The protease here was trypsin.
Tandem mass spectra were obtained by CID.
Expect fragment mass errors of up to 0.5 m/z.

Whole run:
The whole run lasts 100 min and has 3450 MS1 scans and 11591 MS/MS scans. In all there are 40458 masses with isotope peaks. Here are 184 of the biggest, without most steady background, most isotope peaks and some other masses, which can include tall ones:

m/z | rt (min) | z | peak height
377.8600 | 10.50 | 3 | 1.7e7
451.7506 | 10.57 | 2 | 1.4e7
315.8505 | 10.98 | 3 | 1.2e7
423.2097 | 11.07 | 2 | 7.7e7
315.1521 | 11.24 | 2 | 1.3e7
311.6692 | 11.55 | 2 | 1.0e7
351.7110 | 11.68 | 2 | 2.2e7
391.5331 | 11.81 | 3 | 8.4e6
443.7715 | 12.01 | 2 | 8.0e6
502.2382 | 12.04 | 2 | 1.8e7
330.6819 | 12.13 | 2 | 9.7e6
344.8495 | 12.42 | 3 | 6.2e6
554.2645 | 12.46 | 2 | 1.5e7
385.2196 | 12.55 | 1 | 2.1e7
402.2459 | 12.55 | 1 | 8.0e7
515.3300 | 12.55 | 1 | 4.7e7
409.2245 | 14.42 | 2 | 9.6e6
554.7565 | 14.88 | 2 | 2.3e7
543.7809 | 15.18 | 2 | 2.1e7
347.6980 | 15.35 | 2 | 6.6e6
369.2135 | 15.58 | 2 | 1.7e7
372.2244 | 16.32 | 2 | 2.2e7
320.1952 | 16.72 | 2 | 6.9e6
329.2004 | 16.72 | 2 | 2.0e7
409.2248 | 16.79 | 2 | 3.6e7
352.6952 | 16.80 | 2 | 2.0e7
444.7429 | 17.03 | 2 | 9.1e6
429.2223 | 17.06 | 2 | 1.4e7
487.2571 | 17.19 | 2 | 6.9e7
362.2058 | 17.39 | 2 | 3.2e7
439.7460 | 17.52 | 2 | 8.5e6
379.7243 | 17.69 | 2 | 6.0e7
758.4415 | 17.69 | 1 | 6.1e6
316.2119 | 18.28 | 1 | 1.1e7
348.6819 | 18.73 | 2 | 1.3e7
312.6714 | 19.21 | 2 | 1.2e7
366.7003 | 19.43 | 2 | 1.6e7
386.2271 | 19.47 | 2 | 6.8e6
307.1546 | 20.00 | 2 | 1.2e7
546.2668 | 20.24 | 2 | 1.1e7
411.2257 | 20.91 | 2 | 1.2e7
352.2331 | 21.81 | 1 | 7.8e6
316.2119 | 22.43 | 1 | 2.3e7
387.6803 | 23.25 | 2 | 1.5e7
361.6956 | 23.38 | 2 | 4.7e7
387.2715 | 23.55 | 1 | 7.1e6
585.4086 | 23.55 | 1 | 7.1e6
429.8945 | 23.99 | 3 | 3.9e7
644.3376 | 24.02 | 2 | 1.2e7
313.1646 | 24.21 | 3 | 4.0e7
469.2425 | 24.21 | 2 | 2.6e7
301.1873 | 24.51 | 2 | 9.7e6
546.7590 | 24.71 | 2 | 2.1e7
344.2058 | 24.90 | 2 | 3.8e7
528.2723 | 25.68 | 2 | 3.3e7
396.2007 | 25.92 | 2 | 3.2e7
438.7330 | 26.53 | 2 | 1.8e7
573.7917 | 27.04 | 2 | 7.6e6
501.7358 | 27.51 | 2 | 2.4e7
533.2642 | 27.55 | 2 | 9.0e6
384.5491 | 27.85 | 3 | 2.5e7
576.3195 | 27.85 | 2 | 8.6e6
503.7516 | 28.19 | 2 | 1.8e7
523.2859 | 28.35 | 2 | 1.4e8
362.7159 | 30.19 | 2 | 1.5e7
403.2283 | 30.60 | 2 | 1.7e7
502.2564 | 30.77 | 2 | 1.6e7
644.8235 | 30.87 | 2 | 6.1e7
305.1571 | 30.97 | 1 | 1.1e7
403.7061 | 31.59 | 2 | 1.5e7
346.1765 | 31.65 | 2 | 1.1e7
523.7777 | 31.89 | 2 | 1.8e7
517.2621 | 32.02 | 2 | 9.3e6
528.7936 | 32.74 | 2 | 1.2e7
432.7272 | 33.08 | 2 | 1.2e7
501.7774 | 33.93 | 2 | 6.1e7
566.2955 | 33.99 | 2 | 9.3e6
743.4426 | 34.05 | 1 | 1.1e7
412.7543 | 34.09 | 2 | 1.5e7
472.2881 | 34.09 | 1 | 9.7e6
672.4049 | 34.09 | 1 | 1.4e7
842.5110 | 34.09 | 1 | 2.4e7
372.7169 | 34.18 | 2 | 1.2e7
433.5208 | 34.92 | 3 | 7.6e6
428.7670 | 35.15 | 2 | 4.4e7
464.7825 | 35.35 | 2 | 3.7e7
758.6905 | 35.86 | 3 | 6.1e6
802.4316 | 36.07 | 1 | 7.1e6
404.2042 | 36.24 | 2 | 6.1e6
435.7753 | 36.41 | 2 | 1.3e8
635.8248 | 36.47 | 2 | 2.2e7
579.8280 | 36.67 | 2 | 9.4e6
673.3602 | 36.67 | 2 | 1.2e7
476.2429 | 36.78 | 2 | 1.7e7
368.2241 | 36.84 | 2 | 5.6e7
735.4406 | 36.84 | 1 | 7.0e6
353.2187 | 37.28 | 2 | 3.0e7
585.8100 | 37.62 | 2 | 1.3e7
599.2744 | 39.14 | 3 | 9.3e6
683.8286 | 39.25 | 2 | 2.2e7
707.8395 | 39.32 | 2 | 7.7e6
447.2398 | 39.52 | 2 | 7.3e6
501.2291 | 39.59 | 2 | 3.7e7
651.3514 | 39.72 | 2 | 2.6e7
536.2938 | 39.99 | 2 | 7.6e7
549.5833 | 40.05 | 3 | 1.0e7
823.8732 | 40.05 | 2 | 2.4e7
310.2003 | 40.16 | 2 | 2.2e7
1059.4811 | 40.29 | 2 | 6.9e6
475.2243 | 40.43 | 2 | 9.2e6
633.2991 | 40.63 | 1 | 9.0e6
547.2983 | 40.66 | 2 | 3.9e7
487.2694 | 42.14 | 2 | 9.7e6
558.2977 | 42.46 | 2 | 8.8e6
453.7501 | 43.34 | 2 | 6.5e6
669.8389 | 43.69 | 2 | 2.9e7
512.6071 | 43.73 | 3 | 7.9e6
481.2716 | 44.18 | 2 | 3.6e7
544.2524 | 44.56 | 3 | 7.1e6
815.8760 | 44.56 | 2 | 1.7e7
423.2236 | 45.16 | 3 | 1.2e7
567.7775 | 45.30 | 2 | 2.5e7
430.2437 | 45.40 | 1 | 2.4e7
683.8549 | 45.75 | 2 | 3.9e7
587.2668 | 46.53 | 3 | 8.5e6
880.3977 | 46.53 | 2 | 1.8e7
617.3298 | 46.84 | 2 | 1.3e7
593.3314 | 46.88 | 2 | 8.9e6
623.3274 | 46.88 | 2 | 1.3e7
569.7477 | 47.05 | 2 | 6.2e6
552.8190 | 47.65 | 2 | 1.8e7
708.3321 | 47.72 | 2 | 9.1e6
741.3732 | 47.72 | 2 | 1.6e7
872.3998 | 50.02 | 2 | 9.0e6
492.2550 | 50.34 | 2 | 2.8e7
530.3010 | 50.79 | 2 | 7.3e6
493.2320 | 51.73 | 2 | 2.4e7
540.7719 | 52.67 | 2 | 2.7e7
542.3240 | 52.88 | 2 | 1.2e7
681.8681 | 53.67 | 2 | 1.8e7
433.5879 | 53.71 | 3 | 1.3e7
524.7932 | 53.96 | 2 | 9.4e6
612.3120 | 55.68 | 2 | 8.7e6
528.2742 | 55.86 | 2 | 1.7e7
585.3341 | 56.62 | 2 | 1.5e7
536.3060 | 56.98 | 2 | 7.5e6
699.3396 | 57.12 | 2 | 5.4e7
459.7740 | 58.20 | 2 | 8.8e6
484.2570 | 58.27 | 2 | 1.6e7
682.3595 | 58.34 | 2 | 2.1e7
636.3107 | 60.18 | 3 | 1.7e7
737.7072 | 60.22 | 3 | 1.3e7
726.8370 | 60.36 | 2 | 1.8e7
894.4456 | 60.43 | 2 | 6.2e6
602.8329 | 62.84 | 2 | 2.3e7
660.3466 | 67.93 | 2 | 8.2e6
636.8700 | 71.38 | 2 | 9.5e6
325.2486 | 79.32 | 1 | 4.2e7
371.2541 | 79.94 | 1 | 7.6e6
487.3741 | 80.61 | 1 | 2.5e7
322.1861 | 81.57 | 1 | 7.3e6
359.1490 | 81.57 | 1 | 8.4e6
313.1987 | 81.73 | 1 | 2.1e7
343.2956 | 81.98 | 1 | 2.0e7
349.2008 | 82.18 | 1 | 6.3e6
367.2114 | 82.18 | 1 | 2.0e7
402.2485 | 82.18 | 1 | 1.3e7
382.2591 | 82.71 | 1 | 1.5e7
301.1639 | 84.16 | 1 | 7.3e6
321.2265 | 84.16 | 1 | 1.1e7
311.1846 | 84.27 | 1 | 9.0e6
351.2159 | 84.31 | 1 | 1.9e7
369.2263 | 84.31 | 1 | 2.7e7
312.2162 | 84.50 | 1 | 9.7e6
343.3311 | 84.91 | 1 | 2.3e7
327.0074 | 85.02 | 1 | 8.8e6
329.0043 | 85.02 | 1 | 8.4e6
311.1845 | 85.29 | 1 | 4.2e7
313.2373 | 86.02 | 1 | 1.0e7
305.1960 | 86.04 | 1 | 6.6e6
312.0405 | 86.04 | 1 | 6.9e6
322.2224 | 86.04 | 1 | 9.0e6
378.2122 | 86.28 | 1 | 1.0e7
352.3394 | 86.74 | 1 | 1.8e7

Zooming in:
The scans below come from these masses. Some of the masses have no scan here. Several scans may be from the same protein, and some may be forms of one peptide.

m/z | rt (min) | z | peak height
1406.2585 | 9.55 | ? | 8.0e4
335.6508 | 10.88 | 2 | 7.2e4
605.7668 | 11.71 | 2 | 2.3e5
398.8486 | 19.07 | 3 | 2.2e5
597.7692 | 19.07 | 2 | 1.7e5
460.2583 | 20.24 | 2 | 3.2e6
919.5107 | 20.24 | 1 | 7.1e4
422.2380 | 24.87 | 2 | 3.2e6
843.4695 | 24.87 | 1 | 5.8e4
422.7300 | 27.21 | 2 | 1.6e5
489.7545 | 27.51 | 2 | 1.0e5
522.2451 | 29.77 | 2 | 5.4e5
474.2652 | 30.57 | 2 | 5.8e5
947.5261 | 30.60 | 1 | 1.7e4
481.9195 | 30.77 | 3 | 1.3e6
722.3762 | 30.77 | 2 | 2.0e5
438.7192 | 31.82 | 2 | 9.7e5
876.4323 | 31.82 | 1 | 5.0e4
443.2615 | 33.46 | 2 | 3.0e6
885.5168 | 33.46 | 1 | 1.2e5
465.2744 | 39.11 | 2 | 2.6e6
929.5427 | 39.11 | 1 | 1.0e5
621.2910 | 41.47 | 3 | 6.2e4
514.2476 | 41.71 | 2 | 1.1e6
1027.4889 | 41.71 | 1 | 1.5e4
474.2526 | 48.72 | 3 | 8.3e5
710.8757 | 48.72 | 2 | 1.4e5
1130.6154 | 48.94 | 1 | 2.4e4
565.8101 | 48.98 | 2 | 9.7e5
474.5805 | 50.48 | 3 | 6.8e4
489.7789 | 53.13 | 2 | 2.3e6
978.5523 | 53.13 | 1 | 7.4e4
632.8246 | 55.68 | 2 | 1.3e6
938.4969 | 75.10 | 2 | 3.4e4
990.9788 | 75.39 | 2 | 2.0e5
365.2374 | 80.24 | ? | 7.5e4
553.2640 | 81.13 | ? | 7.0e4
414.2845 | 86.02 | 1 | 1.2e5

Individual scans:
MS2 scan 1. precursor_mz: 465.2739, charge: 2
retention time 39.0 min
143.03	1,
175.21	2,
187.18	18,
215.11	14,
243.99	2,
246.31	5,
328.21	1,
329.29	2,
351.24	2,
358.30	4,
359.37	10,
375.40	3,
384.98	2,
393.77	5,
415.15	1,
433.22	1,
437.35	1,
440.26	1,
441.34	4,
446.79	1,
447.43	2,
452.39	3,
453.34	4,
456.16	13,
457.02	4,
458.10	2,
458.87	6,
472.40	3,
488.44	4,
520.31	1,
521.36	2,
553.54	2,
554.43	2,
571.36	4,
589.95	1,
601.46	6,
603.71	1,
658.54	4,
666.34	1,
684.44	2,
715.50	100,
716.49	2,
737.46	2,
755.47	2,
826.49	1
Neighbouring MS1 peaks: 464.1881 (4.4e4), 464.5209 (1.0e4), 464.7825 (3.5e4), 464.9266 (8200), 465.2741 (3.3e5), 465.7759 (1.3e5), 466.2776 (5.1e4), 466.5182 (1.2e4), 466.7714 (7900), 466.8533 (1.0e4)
Potential peptides:
#1 TINEIIAR | 99%
Protein: Polyribonucleotide nucleotidyltransferase (pnp, A0A1M6CEG3, Butyrivibrio fibrisolvens)
Fragment matches: 175.21 = y1; 246.31 = y2; 359.37 = y3; 472.40 = y4; 601.46 = y5; 715.50 = y6; 358.30 = y6(2+); 215.11 = b2; 571.36 = b5; 684.44 = b6; 441.34 = b4-NH3; 554.43 = b5-NH3; 187.18 = a2; 456.16 = p-H2O(2+); 716.49 = y6+i

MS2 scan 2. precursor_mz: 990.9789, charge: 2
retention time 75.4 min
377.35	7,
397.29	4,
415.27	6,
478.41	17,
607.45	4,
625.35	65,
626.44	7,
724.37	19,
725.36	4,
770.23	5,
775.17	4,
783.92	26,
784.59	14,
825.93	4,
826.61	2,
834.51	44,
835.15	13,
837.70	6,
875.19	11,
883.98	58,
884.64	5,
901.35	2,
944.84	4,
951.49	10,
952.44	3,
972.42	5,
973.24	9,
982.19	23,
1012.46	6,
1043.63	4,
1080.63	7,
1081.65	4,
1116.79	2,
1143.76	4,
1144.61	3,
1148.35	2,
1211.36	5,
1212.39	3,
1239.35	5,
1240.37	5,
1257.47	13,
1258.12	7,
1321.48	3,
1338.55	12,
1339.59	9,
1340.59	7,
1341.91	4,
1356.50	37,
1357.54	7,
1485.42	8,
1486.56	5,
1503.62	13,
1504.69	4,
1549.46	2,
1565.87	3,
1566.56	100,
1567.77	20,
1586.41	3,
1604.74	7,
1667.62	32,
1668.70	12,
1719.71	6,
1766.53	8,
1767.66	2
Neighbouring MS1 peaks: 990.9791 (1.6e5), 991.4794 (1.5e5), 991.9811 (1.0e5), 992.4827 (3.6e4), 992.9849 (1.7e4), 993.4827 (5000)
Potential peptides:
#1 TIVTPEEMENLVFTDDK | 99%
Protein: Polyribonucleotide nucleotidyltransferase (pnp, A0A1M6CEG3, Butyrivibrio fibrisolvens)
Fragment matches: 377.35 = y3; 478.41 = y4; 625.35 = y5; 724.37 = y6; 951.49 = y8; 1080.63 = y9; 1211.36 = y10; 1566.56 = y13; 783.92 = y13(2+); 1667.62 = y14; 834.51 = y14(2+); 883.98 = y15(2+); 415.27 = b4; 770.23 = b7; 901.35 = b8; 1257.47 = b11; 1356.50 = b12; 1503.62 = b13; 1604.74 = b14; 1719.71 = b15; 875.19 = y15-H2O(2+); 397.29 = b4-H2O; 1012.46 = b9-H2O; 1338.55 = b12-H2O; 982.19 = p-H2O(2+); 626.44 = y5+i; 725.36 = y6+i; 952.44 = y8+i; 1081.65 = y9+i; 1212.39 = y10+i; 1357.54 = b12+i; 1504.69 = b13+i; 1668.70 = y14+i

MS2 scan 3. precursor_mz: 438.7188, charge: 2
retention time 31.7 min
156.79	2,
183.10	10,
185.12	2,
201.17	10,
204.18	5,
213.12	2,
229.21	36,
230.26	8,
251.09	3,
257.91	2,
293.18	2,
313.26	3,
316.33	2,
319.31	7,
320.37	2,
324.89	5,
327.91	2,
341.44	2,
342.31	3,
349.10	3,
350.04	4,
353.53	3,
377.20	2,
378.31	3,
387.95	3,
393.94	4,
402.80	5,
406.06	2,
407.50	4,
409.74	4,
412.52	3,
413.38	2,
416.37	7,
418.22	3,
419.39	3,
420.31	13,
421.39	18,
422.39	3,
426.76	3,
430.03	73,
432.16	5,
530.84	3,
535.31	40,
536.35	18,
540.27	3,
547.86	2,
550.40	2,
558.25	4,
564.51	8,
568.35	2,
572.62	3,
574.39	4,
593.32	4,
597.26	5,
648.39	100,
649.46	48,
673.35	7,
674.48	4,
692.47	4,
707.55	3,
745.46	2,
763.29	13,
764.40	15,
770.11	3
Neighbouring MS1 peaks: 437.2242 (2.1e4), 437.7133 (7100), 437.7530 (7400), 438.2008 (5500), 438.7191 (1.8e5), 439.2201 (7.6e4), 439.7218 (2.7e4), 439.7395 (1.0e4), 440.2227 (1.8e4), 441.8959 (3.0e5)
Potential peptides:
#1 IDITDDGK | 95%
Protein: Polyribonucleotide nucleotidyltransferase (pnp, A0A1M6CEG3, Butyrivibrio fibrisolvens)
Fragment matches: 204.18 = y2; 319.31 = y3; 535.31 = y5; 648.39 = y6; 763.29 = y7; 229.21 = b2; 342.31 = b3; 558.25 = b5; 673.35 = b6; 745.46 = y7-H2O; 540.27 = b5-H2O; 201.17 = a2; 430.03 = p-H2O(2+); 536.35 = y5+i; 649.46 = y6+i

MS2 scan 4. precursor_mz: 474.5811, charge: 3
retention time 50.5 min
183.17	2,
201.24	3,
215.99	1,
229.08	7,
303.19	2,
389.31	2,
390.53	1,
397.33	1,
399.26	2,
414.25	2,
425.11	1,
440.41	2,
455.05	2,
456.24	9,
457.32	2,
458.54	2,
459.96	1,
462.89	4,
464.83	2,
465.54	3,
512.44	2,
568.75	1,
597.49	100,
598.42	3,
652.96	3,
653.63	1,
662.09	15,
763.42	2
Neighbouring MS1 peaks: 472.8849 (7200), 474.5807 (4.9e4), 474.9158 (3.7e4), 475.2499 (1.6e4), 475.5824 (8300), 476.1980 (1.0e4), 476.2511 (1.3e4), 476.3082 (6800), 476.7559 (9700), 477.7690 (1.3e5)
Potential peptides:
#1 VEGLDQ(deam)FVTEKR | 85%
Protein: Polyribonucleotide nucleotidyltransferase (pnp, A0A1M6CEG3, Butyrivibrio fibrisolvens)
Fragment matches: 512.44 = y8(2+); 597.49 = y10(2+); 662.09 = y11(2+); 229.08 = b2; 399.26 = b4; 652.96 = y11-H2O(2+); 201.24 = a2

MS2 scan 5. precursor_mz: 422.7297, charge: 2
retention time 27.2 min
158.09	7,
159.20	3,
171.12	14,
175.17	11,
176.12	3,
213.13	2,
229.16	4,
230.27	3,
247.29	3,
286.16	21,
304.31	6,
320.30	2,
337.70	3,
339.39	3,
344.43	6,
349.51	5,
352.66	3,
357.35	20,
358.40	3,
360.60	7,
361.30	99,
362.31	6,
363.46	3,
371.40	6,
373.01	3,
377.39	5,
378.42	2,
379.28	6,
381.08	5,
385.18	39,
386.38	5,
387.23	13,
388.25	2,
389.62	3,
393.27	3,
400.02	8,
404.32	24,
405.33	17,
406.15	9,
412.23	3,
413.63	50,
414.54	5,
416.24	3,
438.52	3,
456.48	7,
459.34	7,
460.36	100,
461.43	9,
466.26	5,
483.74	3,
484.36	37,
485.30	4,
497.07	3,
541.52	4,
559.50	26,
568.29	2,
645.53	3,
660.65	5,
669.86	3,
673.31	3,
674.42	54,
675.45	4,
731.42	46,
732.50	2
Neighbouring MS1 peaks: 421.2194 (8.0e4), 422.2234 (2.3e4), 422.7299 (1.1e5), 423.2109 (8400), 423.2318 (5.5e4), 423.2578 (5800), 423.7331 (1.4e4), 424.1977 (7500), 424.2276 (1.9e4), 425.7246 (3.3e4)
Potential peptides:
#1 IGDVVGQ(deam)R | 99%
Protein: Polyribonucleotide nucleotidyltransferase (pnp, A0A1M6CEG3, Butyrivibrio fibrisolvens)
Fragment matches: 175.17 = y1; 304.31 = y2; 361.30 = y3; 460.36 = y4; 559.50 = y5; 674.42 = y6; 731.42 = y7; 171.12 = b2; 286.16 = b3; 385.18 = b4; 484.36 = b5; 466.26 = b5-H2O; 357.35 = y7-H2O(2+) or a4; 413.63 = p-H2O(2+); 362.31 = y3+i; 386.38 = b4+i; 461.43 = y4+i; 485.30 = b5+i; 675.45 = y6+i; 732.50 = y7+i

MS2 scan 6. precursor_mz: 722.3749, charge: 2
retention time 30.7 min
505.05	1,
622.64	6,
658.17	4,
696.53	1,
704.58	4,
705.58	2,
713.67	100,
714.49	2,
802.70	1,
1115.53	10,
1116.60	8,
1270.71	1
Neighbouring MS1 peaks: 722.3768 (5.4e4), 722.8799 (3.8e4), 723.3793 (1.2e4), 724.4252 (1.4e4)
Potential peptides:
#1 EAKPSENAILTDR | 90%
Protein: Polyribonucleotide nucleotidyltransferase (pnp, A0A1M6CEG3, Butyrivibrio fibrisolvens)
Fragment matches: 1115.53 = y10; 622.64 = y11(2+); 658.17 = y12(2+); 713.67 = p-H2O(2+); 1116.60 = y10+i

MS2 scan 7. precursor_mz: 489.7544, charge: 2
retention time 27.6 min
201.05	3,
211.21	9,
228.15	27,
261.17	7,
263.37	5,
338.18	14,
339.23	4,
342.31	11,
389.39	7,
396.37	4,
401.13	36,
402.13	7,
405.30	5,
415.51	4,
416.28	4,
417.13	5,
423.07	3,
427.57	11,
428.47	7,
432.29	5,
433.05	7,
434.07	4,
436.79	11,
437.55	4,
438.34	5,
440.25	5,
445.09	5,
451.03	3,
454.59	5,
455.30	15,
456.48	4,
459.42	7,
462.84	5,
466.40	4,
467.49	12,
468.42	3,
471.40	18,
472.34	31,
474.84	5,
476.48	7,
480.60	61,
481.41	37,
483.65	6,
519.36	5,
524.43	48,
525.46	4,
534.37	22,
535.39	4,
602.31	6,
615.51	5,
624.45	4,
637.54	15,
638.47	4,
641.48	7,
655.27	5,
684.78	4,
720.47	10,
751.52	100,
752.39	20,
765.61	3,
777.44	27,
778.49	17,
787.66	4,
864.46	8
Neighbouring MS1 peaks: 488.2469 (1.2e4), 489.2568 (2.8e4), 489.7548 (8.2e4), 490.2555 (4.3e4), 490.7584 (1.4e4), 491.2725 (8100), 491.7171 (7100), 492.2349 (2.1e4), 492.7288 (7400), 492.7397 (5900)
Potential peptides:
#1 VQNLGEYR | 99%
Protein: Beta-galactosidase (SAMN02745229_01780, A0A1M5YXQ5, Butyrivibrio fibrisolvens)
Fragment matches: 338.18 = y2; 467.49 = y3; 524.43 = y4; 637.54 = y5; 751.52 = y6; 228.15 = b2; 342.31 = b3; 455.30 = b4; 641.48 = b6; 211.21 = b2-NH3; 438.34 = b4-NH3; 624.45 = b6-NH3; 480.60 = p-H2O(2+); 456.48 = b4+i; 468.42 = y3+i; 525.46 = y4+i; 638.47 = y5+i; 752.39 = y6+i

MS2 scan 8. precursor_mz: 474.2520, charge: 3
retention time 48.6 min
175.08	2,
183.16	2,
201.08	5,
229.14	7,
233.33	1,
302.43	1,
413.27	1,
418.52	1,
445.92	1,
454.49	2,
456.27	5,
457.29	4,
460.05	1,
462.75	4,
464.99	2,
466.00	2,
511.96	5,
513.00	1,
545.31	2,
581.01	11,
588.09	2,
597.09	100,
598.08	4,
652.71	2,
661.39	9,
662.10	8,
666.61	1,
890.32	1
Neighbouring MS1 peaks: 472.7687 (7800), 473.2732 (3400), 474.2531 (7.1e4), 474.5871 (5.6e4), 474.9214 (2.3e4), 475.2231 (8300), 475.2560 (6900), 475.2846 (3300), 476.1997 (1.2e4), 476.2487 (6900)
Against scan 4, this peptide measures about 0.99 Da lighter. Recurring here: that scan's b2, y8(2+) and y10(2+).
Potential peptides:
#1 VEGLDQFVTEKR | 90%
Protein: Polyribonucleotide nucleotidyltransferase (pnp, A0A1M6CEG3, Butyrivibrio fibrisolvens)
Fragment matches: 175.08 = y1; 454.49 = y7(2+); 511.96 = y8(2+); 597.09 = y10(2+); 661.39 = y11(2+); 229.14 = b2; 201.08 = a2

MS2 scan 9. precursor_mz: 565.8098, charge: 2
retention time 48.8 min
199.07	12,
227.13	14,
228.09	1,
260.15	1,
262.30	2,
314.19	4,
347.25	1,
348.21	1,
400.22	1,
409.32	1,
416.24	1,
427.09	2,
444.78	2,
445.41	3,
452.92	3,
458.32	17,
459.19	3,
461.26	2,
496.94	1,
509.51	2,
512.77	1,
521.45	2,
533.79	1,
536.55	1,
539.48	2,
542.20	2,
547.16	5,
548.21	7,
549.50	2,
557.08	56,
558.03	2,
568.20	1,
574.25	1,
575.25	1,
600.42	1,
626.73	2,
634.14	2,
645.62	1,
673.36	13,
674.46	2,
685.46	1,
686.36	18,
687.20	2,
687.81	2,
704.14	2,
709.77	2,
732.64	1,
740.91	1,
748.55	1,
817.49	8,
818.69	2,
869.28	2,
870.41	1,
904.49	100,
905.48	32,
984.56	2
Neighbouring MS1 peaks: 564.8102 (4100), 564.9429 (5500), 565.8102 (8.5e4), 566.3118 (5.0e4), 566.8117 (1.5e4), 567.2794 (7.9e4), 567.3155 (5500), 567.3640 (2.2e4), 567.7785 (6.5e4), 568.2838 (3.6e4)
Potential peptides:
#1 IISMEVPVDK | 99%
Protein: Polyribonucleotide nucleotidyltransferase (pnp, A0A1M6CEG3, Butyrivibrio fibrisolvens)
Fragment matches: 262.30 = y2; 458.32 = y4; 686.36 = y6; 817.49 = y7; 904.49 = y8; 452.92 = y8(2+); 227.13 = b2; 314.19 = b3; 445.41 = b4; 673.36 = b6; 984.56 = b9; 427.09 = b4-H2O; 199.07 = a2; 557.08 = p-H2O(2+); 459.19 = y4+i; 674.46 = b6+i; 687.20 = y6+i; 818.69 = y7+i; 905.48 = y8+i

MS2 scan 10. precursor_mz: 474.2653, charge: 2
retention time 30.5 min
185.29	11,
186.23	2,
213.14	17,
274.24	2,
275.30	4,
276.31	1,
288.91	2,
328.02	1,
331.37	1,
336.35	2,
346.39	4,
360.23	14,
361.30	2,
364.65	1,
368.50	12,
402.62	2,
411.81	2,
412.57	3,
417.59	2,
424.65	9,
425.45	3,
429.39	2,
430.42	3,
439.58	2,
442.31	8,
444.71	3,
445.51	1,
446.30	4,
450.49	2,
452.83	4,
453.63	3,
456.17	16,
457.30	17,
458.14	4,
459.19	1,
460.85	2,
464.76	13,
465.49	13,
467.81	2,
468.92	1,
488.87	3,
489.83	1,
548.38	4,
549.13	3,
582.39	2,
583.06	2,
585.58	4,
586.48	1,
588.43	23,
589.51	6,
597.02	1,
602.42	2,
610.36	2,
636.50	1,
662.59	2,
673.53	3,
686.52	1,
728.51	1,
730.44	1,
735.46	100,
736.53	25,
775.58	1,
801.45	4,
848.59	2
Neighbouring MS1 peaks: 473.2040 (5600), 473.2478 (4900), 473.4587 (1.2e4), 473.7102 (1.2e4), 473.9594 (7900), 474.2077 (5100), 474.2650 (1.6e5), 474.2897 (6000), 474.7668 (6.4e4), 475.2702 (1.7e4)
Potential peptides:
#1 VIM(ox)IEAGAK | 99%
Protein: Polyribonucleotide nucleotidyltransferase (pnp, A0A1M6CEG3, Butyrivibrio fibrisolvens)
Fragment matches: 275.30 = y3; 346.39 = y4; 588.43 = y6; 735.46 = y7; 368.50 = y7(2+); 848.59 = y8; 213.14 = b2; 360.23 = b3; 602.42 = b5; 673.53 = b6; 801.45 = b8; 457.30 = y5-H2O; 185.29 = a2; 465.49 = p-H2O(2+); 361.30 = b3+i; 458.14 = y5-H2O+i; 589.51 = y6+i; 736.53 = y7+i

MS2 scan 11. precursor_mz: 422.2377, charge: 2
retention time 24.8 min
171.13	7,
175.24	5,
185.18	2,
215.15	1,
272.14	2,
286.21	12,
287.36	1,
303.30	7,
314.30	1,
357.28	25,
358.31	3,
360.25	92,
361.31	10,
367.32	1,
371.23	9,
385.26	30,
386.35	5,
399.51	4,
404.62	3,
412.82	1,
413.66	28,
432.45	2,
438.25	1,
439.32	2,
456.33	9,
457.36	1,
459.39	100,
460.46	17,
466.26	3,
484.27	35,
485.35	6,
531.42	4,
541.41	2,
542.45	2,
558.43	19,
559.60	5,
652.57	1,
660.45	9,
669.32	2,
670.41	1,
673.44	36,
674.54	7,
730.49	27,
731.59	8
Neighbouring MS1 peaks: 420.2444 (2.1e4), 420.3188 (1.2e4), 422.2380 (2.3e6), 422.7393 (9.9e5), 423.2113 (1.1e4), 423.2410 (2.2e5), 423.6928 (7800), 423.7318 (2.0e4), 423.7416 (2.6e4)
Relative to scan 5, the neutral mass is about 0.98 Da lighter. Recurring here: scan 5's b2, b3, b4, b5 and y1.
Potential peptides:
#1 IGDVVGQR | 99%
Protein: Polyribonucleotide nucleotidyltransferase (pnp, A0A1M6CEG3, Butyrivibrio fibrisolvens)
Fragment matches: 175.24 = y1; 303.30 = y2; 360.25 = y3; 459.39 = y4; 558.43 = y5; 673.44 = y6; 730.49 = y7; 171.13 = b2; 286.21 = b3; 385.26 = b4; 484.27 = b5; 669.32 = b7; 466.26 = b5-H2O; 456.33 = a5; 361.31 = y3+i; 386.35 = b4+i; 460.46 = y4+i; 485.35 = b5+i; 559.60 = y5+i; 670.41 = b7+i; 674.54 = y6+i; 731.59 = y7+i

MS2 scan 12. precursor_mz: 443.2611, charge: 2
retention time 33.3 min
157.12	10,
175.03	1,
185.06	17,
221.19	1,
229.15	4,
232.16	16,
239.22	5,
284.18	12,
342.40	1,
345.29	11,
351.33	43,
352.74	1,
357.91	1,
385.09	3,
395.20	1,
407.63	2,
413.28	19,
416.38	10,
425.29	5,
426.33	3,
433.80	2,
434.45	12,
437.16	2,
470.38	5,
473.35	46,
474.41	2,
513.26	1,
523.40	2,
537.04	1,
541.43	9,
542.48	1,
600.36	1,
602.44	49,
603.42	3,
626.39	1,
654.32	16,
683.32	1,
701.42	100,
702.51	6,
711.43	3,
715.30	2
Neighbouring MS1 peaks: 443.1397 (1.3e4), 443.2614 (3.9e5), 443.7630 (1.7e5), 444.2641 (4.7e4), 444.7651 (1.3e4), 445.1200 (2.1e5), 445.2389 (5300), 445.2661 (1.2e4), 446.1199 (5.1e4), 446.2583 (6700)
Potential peptides:
#1 AIVEGAIGR | 99%
Protein: Polyribonucleotide nucleotidyltransferase (pnp, A0A1M6CEG3, Butyrivibrio fibrisolvens)
Fragment matches: 232.16 = y2; 345.29 = y3; 416.38 = y4; 473.35 = y5; 602.44 = y6; 701.42 = y7; 351.33 = y7(2+); 185.06 = b2; 284.18 = b3; 413.28 = b4; 470.38 = b5; 541.43 = b6; 654.32 = b7; 711.43 = b8; 523.40 = b6-H2O; 157.12 = a2 or y1-H2O; 434.45 = p-H2O(2+); 474.41 = y5+i; 542.48 = b6+i; 603.42 = y6+i; 702.51 = y7+i

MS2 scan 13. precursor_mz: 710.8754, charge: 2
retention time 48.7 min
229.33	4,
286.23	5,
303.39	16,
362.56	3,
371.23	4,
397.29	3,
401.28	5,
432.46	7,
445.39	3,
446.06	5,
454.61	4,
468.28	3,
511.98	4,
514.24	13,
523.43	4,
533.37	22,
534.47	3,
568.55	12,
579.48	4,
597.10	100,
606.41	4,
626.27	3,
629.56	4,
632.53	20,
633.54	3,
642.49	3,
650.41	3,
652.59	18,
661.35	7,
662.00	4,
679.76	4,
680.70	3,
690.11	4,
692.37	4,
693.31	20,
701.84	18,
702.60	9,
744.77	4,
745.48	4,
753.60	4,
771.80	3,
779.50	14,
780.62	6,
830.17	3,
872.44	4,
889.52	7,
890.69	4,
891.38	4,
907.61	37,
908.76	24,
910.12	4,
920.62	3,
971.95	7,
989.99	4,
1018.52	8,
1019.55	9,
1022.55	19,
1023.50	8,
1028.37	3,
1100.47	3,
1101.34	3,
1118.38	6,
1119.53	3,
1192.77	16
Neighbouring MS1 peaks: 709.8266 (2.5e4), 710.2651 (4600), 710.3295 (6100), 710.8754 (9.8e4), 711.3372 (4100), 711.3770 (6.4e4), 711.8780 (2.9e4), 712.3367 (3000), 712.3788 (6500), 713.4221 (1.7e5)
The same neutral mass as scan 8, in a different charge state and at about the same time. Shared peaks include that scan's b2, y8(2+) and y10(2+).
Potential peptides:
#1 VEGLDQFVTEKR | 99%
Protein: Polyribonucleotide nucleotidyltransferase (pnp, A0A1M6CEG3, Butyrivibrio fibrisolvens)
Fragment matches: 303.39 = y2; 432.46 = y3; 533.37 = y4; 632.53 = y5; 779.50 = y6; 907.61 = y7; 1022.55 = y8; 511.98 = y8(2+); 568.55 = y9(2+); 1192.77 = y10; 597.10 = y10(2+); 229.33 = b2; 514.24 = b5; 642.49 = b6; 889.52 = y7-H2O; 652.59 = y11-H2O(2+); 1100.47 = b10-H2O; 371.23 = a4; 701.84 = p-H2O(2+); 534.47 = y4+i; 633.54 = y5+i; 780.62 = y6+i; 908.76 = y7+i; 1023.50 = y8+i; 1101.34 = b10-H2O+i

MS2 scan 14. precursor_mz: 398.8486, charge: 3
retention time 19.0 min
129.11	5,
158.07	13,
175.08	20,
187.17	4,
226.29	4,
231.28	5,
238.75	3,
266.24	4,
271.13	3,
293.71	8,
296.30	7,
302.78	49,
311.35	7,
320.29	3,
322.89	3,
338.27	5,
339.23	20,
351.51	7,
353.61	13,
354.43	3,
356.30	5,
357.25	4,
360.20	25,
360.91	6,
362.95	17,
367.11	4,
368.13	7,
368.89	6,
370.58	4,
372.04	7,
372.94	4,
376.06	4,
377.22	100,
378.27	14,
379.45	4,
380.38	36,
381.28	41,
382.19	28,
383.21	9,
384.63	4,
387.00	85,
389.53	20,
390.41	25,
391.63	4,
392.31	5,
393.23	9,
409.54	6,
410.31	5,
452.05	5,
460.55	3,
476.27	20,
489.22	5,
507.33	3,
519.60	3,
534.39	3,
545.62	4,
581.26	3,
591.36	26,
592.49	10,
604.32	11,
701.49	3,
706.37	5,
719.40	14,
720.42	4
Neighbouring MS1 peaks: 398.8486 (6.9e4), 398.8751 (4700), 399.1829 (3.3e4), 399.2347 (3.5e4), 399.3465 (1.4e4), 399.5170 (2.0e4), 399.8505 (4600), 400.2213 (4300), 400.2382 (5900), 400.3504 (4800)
Potential peptides:
#1 DKNMDDVTEK | 99%
Protein: Polyribonucleotide nucleotidyltransferase (pnp, A0A1M6CEG3, Butyrivibrio fibrisolvens)
Fragment matches: 377.22 = y3; 476.27 = y4; 591.36 = y5; 296.30 = y5(2+); 706.37 = y6; 353.61 = y6(2+); 489.22 = b4; 604.32 = b5; 302.78 = b5(2+); 719.40 = b6; 129.11 = y1-H2O; 360.20 = b6(2+) or y3-NH3; 393.23 = p-H2O(3+); 378.27 = y3+i; 592.49 = y5+i; 720.42 = b6+i

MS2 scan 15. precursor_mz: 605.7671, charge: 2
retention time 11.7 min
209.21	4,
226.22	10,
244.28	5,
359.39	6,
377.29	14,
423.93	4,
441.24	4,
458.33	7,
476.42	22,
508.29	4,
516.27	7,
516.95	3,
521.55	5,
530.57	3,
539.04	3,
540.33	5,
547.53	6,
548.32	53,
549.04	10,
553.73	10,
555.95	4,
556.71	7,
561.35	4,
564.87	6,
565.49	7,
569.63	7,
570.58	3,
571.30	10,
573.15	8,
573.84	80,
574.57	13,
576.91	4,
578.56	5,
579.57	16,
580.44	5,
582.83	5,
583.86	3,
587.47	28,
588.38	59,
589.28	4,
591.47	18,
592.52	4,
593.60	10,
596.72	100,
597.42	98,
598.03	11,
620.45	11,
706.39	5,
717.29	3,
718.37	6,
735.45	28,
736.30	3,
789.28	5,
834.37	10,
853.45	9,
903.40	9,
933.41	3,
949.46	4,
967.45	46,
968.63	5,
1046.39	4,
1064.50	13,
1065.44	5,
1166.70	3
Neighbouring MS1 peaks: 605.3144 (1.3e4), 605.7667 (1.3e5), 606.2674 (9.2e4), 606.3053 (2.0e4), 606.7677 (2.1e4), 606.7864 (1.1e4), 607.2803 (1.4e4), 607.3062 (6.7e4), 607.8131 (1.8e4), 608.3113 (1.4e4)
Relative to scan 14, this peptide measures about 16.00 Da heavier. Shared peaks include that scan's y3, y4, y5 and y6. Shifted by that mass: that scan's b5 to 620.45, b6 to 735.45.
Potential peptides:
#1 DKNM(ox)DDVTEK | 99%
Protein: Polyribonucleotide nucleotidyltransferase (pnp, A0A1M6CEG3, Butyrivibrio fibrisolvens)
Fragment matches: 377.29 = y3; 476.42 = y4; 591.47 = y5; 706.39 = y6; 853.45 = y7; 967.45 = y8; 548.32 = y9(2+); 244.28 = b2; 620.45 = b5; 735.45 = b6; 834.37 = b7; 1064.50 = b9; 458.33 = y4-H2O; 949.46 = y8-H2O; 226.22 = b2-H2O; 717.29 = b6-H2O; 718.37 = b6-NH3; 596.72 = p-H2O(2+); 592.52 = y5+i; 736.30 = b6+i; 968.63 = y8+i; 1065.44 = b9+i

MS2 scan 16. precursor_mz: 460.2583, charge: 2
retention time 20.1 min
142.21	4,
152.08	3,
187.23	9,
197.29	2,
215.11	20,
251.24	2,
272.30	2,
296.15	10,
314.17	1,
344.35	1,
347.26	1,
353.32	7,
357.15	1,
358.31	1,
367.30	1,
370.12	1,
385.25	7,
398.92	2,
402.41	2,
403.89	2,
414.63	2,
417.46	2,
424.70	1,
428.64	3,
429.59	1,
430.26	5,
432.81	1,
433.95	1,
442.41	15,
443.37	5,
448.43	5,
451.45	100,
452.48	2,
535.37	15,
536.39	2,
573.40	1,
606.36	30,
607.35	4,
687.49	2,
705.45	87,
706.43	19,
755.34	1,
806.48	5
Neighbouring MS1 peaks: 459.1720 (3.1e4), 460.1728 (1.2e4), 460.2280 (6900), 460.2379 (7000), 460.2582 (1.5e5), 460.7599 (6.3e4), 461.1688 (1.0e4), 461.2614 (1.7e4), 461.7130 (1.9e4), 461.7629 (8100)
Potential peptides:
#1 LTVASTAEK | 99%
Protein: Polyribonucleotide nucleotidyltransferase (pnp, A0A1M6CEG3, Butyrivibrio fibrisolvens)
Fragment matches: 448.43 = y4; 535.37 = y5; 606.36 = y6; 705.45 = y7; 353.32 = y7(2+); 806.48 = y8; 215.11 = b2; 385.25 = b4; 430.26 = y4-H2O; 197.29 = b2-H2O; 296.15 = b3-H2O; 187.23 = a2; 451.45 = p-H2O(2+); 536.39 = y5+i; 607.35 = y6+i; 706.43 = y7+i

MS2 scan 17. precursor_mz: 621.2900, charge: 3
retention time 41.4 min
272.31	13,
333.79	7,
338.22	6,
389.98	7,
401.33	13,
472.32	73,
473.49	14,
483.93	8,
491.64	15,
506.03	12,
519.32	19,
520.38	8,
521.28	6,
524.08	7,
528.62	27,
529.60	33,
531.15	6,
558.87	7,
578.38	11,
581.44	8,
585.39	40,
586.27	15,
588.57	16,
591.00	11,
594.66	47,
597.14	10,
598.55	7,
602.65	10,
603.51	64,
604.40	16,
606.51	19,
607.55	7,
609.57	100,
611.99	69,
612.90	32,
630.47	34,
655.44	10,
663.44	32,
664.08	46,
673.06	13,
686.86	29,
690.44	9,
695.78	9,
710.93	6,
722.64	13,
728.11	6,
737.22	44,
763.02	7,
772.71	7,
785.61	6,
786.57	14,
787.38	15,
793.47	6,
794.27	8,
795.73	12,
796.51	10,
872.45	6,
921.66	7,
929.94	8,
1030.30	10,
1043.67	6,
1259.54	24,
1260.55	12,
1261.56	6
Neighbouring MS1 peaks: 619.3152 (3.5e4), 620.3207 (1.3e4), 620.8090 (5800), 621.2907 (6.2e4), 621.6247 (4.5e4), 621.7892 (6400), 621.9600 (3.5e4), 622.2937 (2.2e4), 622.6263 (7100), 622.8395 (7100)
Potential peptides:
#1 EFIM(ox)NGVM(ox)HDAIAEPR | 99%
Protein: Polyribonucleotide nucleotidyltransferase (pnp, A0A1M6CEG3, Butyrivibrio fibrisolvens)
Fragment matches: 272.31 = y2; 401.33 = y3; 472.32 = y4; 585.39 = y5; 528.62 = y9(2+); 606.51 = y11(2+); 663.44 = y12(2+); 737.22 = y13(2+); 491.64 = y13(3+); 793.47 = y14(2+); 529.60 = y14(3+); 603.51 = b10(2+); 695.78 = b12(2+); 795.73 = b14(2+); 690.44 = b6-H2O; 594.66 = b10-H2O(2+); 1259.54 = b11-H2O; 630.47 = b11-H2O(2+); 686.86 = b12-H2O(2+); 519.32 = b4-H2O or y9-H2O(2+); 473.49 = y4+i; 586.27 = y5+i; 1260.55 = b11-H2O+i

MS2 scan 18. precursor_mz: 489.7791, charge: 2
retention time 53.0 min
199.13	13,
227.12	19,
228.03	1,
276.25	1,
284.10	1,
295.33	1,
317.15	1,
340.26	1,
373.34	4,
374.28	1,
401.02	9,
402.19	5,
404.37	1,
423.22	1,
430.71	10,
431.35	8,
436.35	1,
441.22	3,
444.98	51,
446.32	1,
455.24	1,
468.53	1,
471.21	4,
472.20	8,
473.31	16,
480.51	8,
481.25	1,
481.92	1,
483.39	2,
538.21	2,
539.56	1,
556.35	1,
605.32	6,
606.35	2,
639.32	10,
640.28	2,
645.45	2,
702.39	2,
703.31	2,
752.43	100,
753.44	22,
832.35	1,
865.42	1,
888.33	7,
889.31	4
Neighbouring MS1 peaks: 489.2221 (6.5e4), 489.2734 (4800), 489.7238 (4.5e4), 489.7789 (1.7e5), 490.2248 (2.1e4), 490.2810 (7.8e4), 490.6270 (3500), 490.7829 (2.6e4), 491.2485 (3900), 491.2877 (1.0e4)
Potential peptides:
#1 IIITDFEK | 99%
Protein: Polyribonucleotide nucleotidyltransferase (pnp, A0A1M6CEG3, Butyrivibrio fibrisolvens)
Fragment matches: 639.32 = y5; 752.43 = y6; 227.12 = b2; 441.22 = b4; 199.13 = a2; 480.51 = p-H2O(2+); 640.28 = y5+i; 753.44 = y6+i

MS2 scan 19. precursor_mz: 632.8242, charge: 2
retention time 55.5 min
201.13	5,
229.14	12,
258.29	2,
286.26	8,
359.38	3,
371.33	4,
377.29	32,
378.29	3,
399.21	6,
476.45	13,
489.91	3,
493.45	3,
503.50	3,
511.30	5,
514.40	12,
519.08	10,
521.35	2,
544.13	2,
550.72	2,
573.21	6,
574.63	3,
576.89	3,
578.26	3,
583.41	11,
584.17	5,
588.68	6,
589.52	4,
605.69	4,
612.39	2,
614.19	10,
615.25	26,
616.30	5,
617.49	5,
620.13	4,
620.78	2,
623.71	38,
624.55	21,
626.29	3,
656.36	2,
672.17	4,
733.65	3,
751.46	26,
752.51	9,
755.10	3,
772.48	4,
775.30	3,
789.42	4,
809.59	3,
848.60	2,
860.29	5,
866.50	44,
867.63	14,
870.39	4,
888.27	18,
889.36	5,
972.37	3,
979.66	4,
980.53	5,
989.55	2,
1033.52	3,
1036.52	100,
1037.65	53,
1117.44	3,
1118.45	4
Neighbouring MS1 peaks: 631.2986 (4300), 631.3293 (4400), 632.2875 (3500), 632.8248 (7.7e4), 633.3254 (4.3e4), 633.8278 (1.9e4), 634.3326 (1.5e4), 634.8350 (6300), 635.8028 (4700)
Against scan 8, the neutral mass is about 156.10 Da lighter. Recurring here: scan 8's b2. Moved by the same mass, divided by the ion's charge: that scan's y10(2+) to 519.08 (y9(2+) here), y11(2+) to 583.41 (y10(2+) here).
Potential peptides:
#1 VEGLDQFVTEK | 99%
Protein: Polyribonucleotide nucleotidyltransferase (pnp, A0A1M6CEG3, Butyrivibrio fibrisolvens)
Fragment matches: 377.29 = y3; 476.45 = y4; 751.46 = y6; 866.50 = y7; 979.66 = y8; 1036.52 = y9; 519.08 = y9(2+); 583.41 = y10(2+); 229.14 = b2; 286.26 = b3; 399.21 = b4; 514.40 = b5; 789.42 = b7; 888.27 = b8; 989.55 = b9; 848.60 = y7-H2O; 772.48 = b7-NH3; 870.39 = b8-H2O; 201.13 = a2; 371.33 = a4; 623.71 = p-H2O(2+); 378.29 = y3+i; 752.51 = y6+i; 867.63 = y7+i; 889.36 = b8+i; 1037.65 = y9+i

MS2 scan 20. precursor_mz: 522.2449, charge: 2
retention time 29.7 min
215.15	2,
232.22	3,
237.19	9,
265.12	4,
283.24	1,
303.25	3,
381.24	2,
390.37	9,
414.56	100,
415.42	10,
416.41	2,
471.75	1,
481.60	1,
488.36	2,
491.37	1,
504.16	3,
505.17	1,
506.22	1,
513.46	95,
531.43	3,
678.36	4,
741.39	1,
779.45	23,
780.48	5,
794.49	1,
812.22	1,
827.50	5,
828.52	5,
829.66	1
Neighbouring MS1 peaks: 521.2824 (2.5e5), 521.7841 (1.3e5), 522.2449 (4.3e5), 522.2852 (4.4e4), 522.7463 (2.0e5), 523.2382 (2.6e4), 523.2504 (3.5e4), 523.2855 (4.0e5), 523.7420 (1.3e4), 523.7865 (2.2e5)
Potential peptides:
#1 TYTM(ox)DLAGR | 99%
Protein: Polyribonucleotide nucleotidyltransferase (pnp, A0A1M6CEG3, Butyrivibrio fibrisolvens)
Fragment matches: 232.22 = y2; 303.25 = y3; 531.43 = y5; 678.36 = y6; 779.45 = y7; 390.37 = y7(2+); 265.12 = b2; 741.39 = b6; 381.24 = y7-H2O(2+); 237.19 = a2; 513.46 = p-H2O(2+); 780.48 = y7+i

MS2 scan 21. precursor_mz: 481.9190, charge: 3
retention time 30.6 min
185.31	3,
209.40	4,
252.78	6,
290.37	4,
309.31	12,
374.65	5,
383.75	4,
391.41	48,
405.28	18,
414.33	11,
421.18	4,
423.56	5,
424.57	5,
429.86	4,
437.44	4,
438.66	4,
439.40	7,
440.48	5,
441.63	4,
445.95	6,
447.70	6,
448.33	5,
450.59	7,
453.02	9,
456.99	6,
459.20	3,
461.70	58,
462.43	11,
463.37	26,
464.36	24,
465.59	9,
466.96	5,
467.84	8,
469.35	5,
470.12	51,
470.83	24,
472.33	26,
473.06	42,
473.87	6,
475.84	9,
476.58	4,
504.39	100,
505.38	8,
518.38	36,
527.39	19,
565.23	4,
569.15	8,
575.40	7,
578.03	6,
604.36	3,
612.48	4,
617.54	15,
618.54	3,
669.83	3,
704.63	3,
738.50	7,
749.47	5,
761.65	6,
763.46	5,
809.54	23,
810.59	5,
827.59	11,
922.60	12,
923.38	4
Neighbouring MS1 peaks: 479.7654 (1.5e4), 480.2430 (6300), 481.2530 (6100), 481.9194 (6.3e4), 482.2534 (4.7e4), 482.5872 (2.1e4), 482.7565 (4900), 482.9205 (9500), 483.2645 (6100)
Potential peptides:
#1 EAKPSENAILTDR | 90%
Protein: Polyribonucleotide nucleotidyltransferase (pnp, A0A1M6CEG3, Butyrivibrio fibrisolvens)
Fragment matches: 290.37 = y2; 391.41 = y3; 504.39 = y4; 617.54 = y5; 309.31 = y5(2+); 827.59 = b8; 414.33 = b8(2+); 470.83 = b9(2+); 527.39 = b10(2+); 578.03 = b11(2+); 809.54 = b8-H2O; 405.28 = b8-H2O(2+); 922.60 = b9-H2O; 518.38 = b10-H2O(2+); 569.15 = b11-H2O(2+); 505.38 = y4+i; 618.54 = y5+i; 810.59 = b8-H2O+i

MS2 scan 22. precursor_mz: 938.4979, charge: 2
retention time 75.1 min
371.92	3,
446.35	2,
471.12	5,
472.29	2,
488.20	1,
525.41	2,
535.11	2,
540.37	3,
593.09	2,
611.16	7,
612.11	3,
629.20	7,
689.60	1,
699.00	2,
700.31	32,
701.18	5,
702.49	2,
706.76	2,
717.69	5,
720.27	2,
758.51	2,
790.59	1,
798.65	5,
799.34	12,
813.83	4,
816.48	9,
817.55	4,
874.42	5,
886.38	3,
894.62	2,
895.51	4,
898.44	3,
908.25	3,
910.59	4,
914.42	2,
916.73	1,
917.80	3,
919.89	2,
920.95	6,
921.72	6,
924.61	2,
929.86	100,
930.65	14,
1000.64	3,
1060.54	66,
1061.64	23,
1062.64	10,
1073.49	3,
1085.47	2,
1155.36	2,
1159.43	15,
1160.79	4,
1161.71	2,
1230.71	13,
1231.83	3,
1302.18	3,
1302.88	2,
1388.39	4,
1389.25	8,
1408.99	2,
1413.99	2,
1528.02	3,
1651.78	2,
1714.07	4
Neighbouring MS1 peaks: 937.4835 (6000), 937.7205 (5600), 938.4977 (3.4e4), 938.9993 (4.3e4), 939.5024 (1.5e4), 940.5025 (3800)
Potential peptides:
#1 QPYVSAAVPQEIFDAIK | 99%
Protein: Polyribonucleotide nucleotidyltransferase (pnp, A0A1M6CEG3, Butyrivibrio fibrisolvens)
Fragment matches: 446.35 = y4; 1060.54 = y9; 1159.43 = y10; 1230.71 = y11; 874.42 = y16(2+); 816.48 = b8; 471.12 = b4-NH3; 629.20 = b6-NH3; 700.31 = b7-NH3; 799.34 = b8-NH3; 895.51 = b9-H2O; 929.86 = p-H2O(2+); 701.18 = b7-NH3+i; 1061.64 = y9+i; 1231.83 = y11+i

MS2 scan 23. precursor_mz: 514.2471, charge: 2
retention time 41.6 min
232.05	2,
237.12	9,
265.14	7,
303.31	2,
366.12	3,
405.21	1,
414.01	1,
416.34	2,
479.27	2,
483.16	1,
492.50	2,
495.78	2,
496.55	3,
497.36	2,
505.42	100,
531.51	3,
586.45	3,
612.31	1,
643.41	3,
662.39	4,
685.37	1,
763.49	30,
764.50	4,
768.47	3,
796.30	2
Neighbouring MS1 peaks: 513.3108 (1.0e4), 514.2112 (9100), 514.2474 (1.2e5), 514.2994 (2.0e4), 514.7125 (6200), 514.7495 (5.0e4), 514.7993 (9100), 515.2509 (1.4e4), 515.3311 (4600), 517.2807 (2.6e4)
Compared with scan 20, this peptide measures about 16.00 Da lighter. Shared peaks include that scan's b2, y2, y3 and y5. Shifted by that mass: scan 20's y6 to 662.39, y7 to 763.49.
Potential peptides:
#1 TYTMDLAGR | 99%
Protein: Polyribonucleotide nucleotidyltransferase (pnp, A0A1M6CEG3, Butyrivibrio fibrisolvens)
Fragment matches: 232.05 = y2; 303.31 = y3; 416.34 = y4; 531.51 = y5; 662.39 = y6; 763.49 = y7; 265.14 = b2; 366.12 = b3; 612.31 = b5; 479.27 = b4-H2O; 237.12 = a2; 768.47 = a7; 505.42 = p-H2O(2+); 764.50 = y7+i

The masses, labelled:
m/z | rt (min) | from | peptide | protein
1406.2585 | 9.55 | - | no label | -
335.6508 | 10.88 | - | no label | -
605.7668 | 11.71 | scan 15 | DKNM(ox)DDVTEK | pnp
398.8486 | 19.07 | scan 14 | DKNMDDVTEK | pnp
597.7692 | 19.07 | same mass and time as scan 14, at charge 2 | DKNMDDVTEK | pnp
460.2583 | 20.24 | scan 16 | LTVASTAEK | pnp
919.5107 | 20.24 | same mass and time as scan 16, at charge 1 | LTVASTAEK | pnp
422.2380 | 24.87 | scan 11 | IGDVVGQR | pnp
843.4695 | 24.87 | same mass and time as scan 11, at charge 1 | IGDVVGQR | pnp
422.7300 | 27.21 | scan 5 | IGDVVGQ(deam)R | pnp
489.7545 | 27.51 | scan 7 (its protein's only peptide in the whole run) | VQNLGEYR | Beta-galactosidase (A0A1M5YXQ5) (rests on one peptide)
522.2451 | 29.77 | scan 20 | TYTM(ox)DLAGR | pnp
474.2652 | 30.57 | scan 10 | VIM(ox)IEAGAK | pnp
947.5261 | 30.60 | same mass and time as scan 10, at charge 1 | VIM(ox)IEAGAK | pnp
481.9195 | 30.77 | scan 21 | EAKPSENAILTDR | pnp
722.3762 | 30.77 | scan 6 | EAKPSENAILTDR | pnp
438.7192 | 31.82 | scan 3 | IDITDDGK | pnp
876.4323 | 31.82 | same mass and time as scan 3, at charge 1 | IDITDDGK | pnp
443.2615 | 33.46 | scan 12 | AIVEGAIGR | pnp
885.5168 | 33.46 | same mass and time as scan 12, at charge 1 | AIVEGAIGR | pnp
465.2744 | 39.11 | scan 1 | TINEIIAR | pnp
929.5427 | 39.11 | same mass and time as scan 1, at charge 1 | TINEIIAR | pnp
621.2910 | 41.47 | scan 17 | EFIM(ox)NGVM(ox)HDAIAEPR | pnp
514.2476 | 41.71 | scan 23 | TYTMDLAGR | pnp
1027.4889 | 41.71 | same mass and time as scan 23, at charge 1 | TYTMDLAGR | pnp
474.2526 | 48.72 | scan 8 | VEGLDQFVTEKR | pnp
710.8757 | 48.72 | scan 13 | VEGLDQFVTEKR | pnp
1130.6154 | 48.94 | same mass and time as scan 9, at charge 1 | IISMEVPVDK | pnp
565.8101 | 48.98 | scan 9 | IISMEVPVDK | pnp
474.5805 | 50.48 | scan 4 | VEGLDQ(deam)FVTEKR | pnp
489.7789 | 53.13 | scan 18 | IIITDFEK | pnp
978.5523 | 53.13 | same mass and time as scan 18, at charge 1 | IIITDFEK | pnp
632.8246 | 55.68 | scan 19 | VEGLDQFVTEK | pnp
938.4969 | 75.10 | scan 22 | QPYVSAAVPQEIFDAIK | pnp
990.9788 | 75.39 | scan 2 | TIVTPEEMENLVFTDDK | pnp
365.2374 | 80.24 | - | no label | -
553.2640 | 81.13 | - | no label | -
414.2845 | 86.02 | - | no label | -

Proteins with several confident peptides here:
- Scans 1, 2, 3, 4, 5, 6, 8, 9, 10, 11, 12, 13, 14, 15, 16, 17, 18, 19, 20, 21, 22 and 23: 16 peptides of Polyribonucleotide nucleotidyltransferase (pnp, A0A1M6CEG3, Butyrivibrio fibrisolvens). These scans cover residues 4-12, 79-91, 175-192, 229-262, 266-275, 364-375, 519-527, 533-548, 558-575, 578-585, 590-597 and 617-624 of its 698 residues.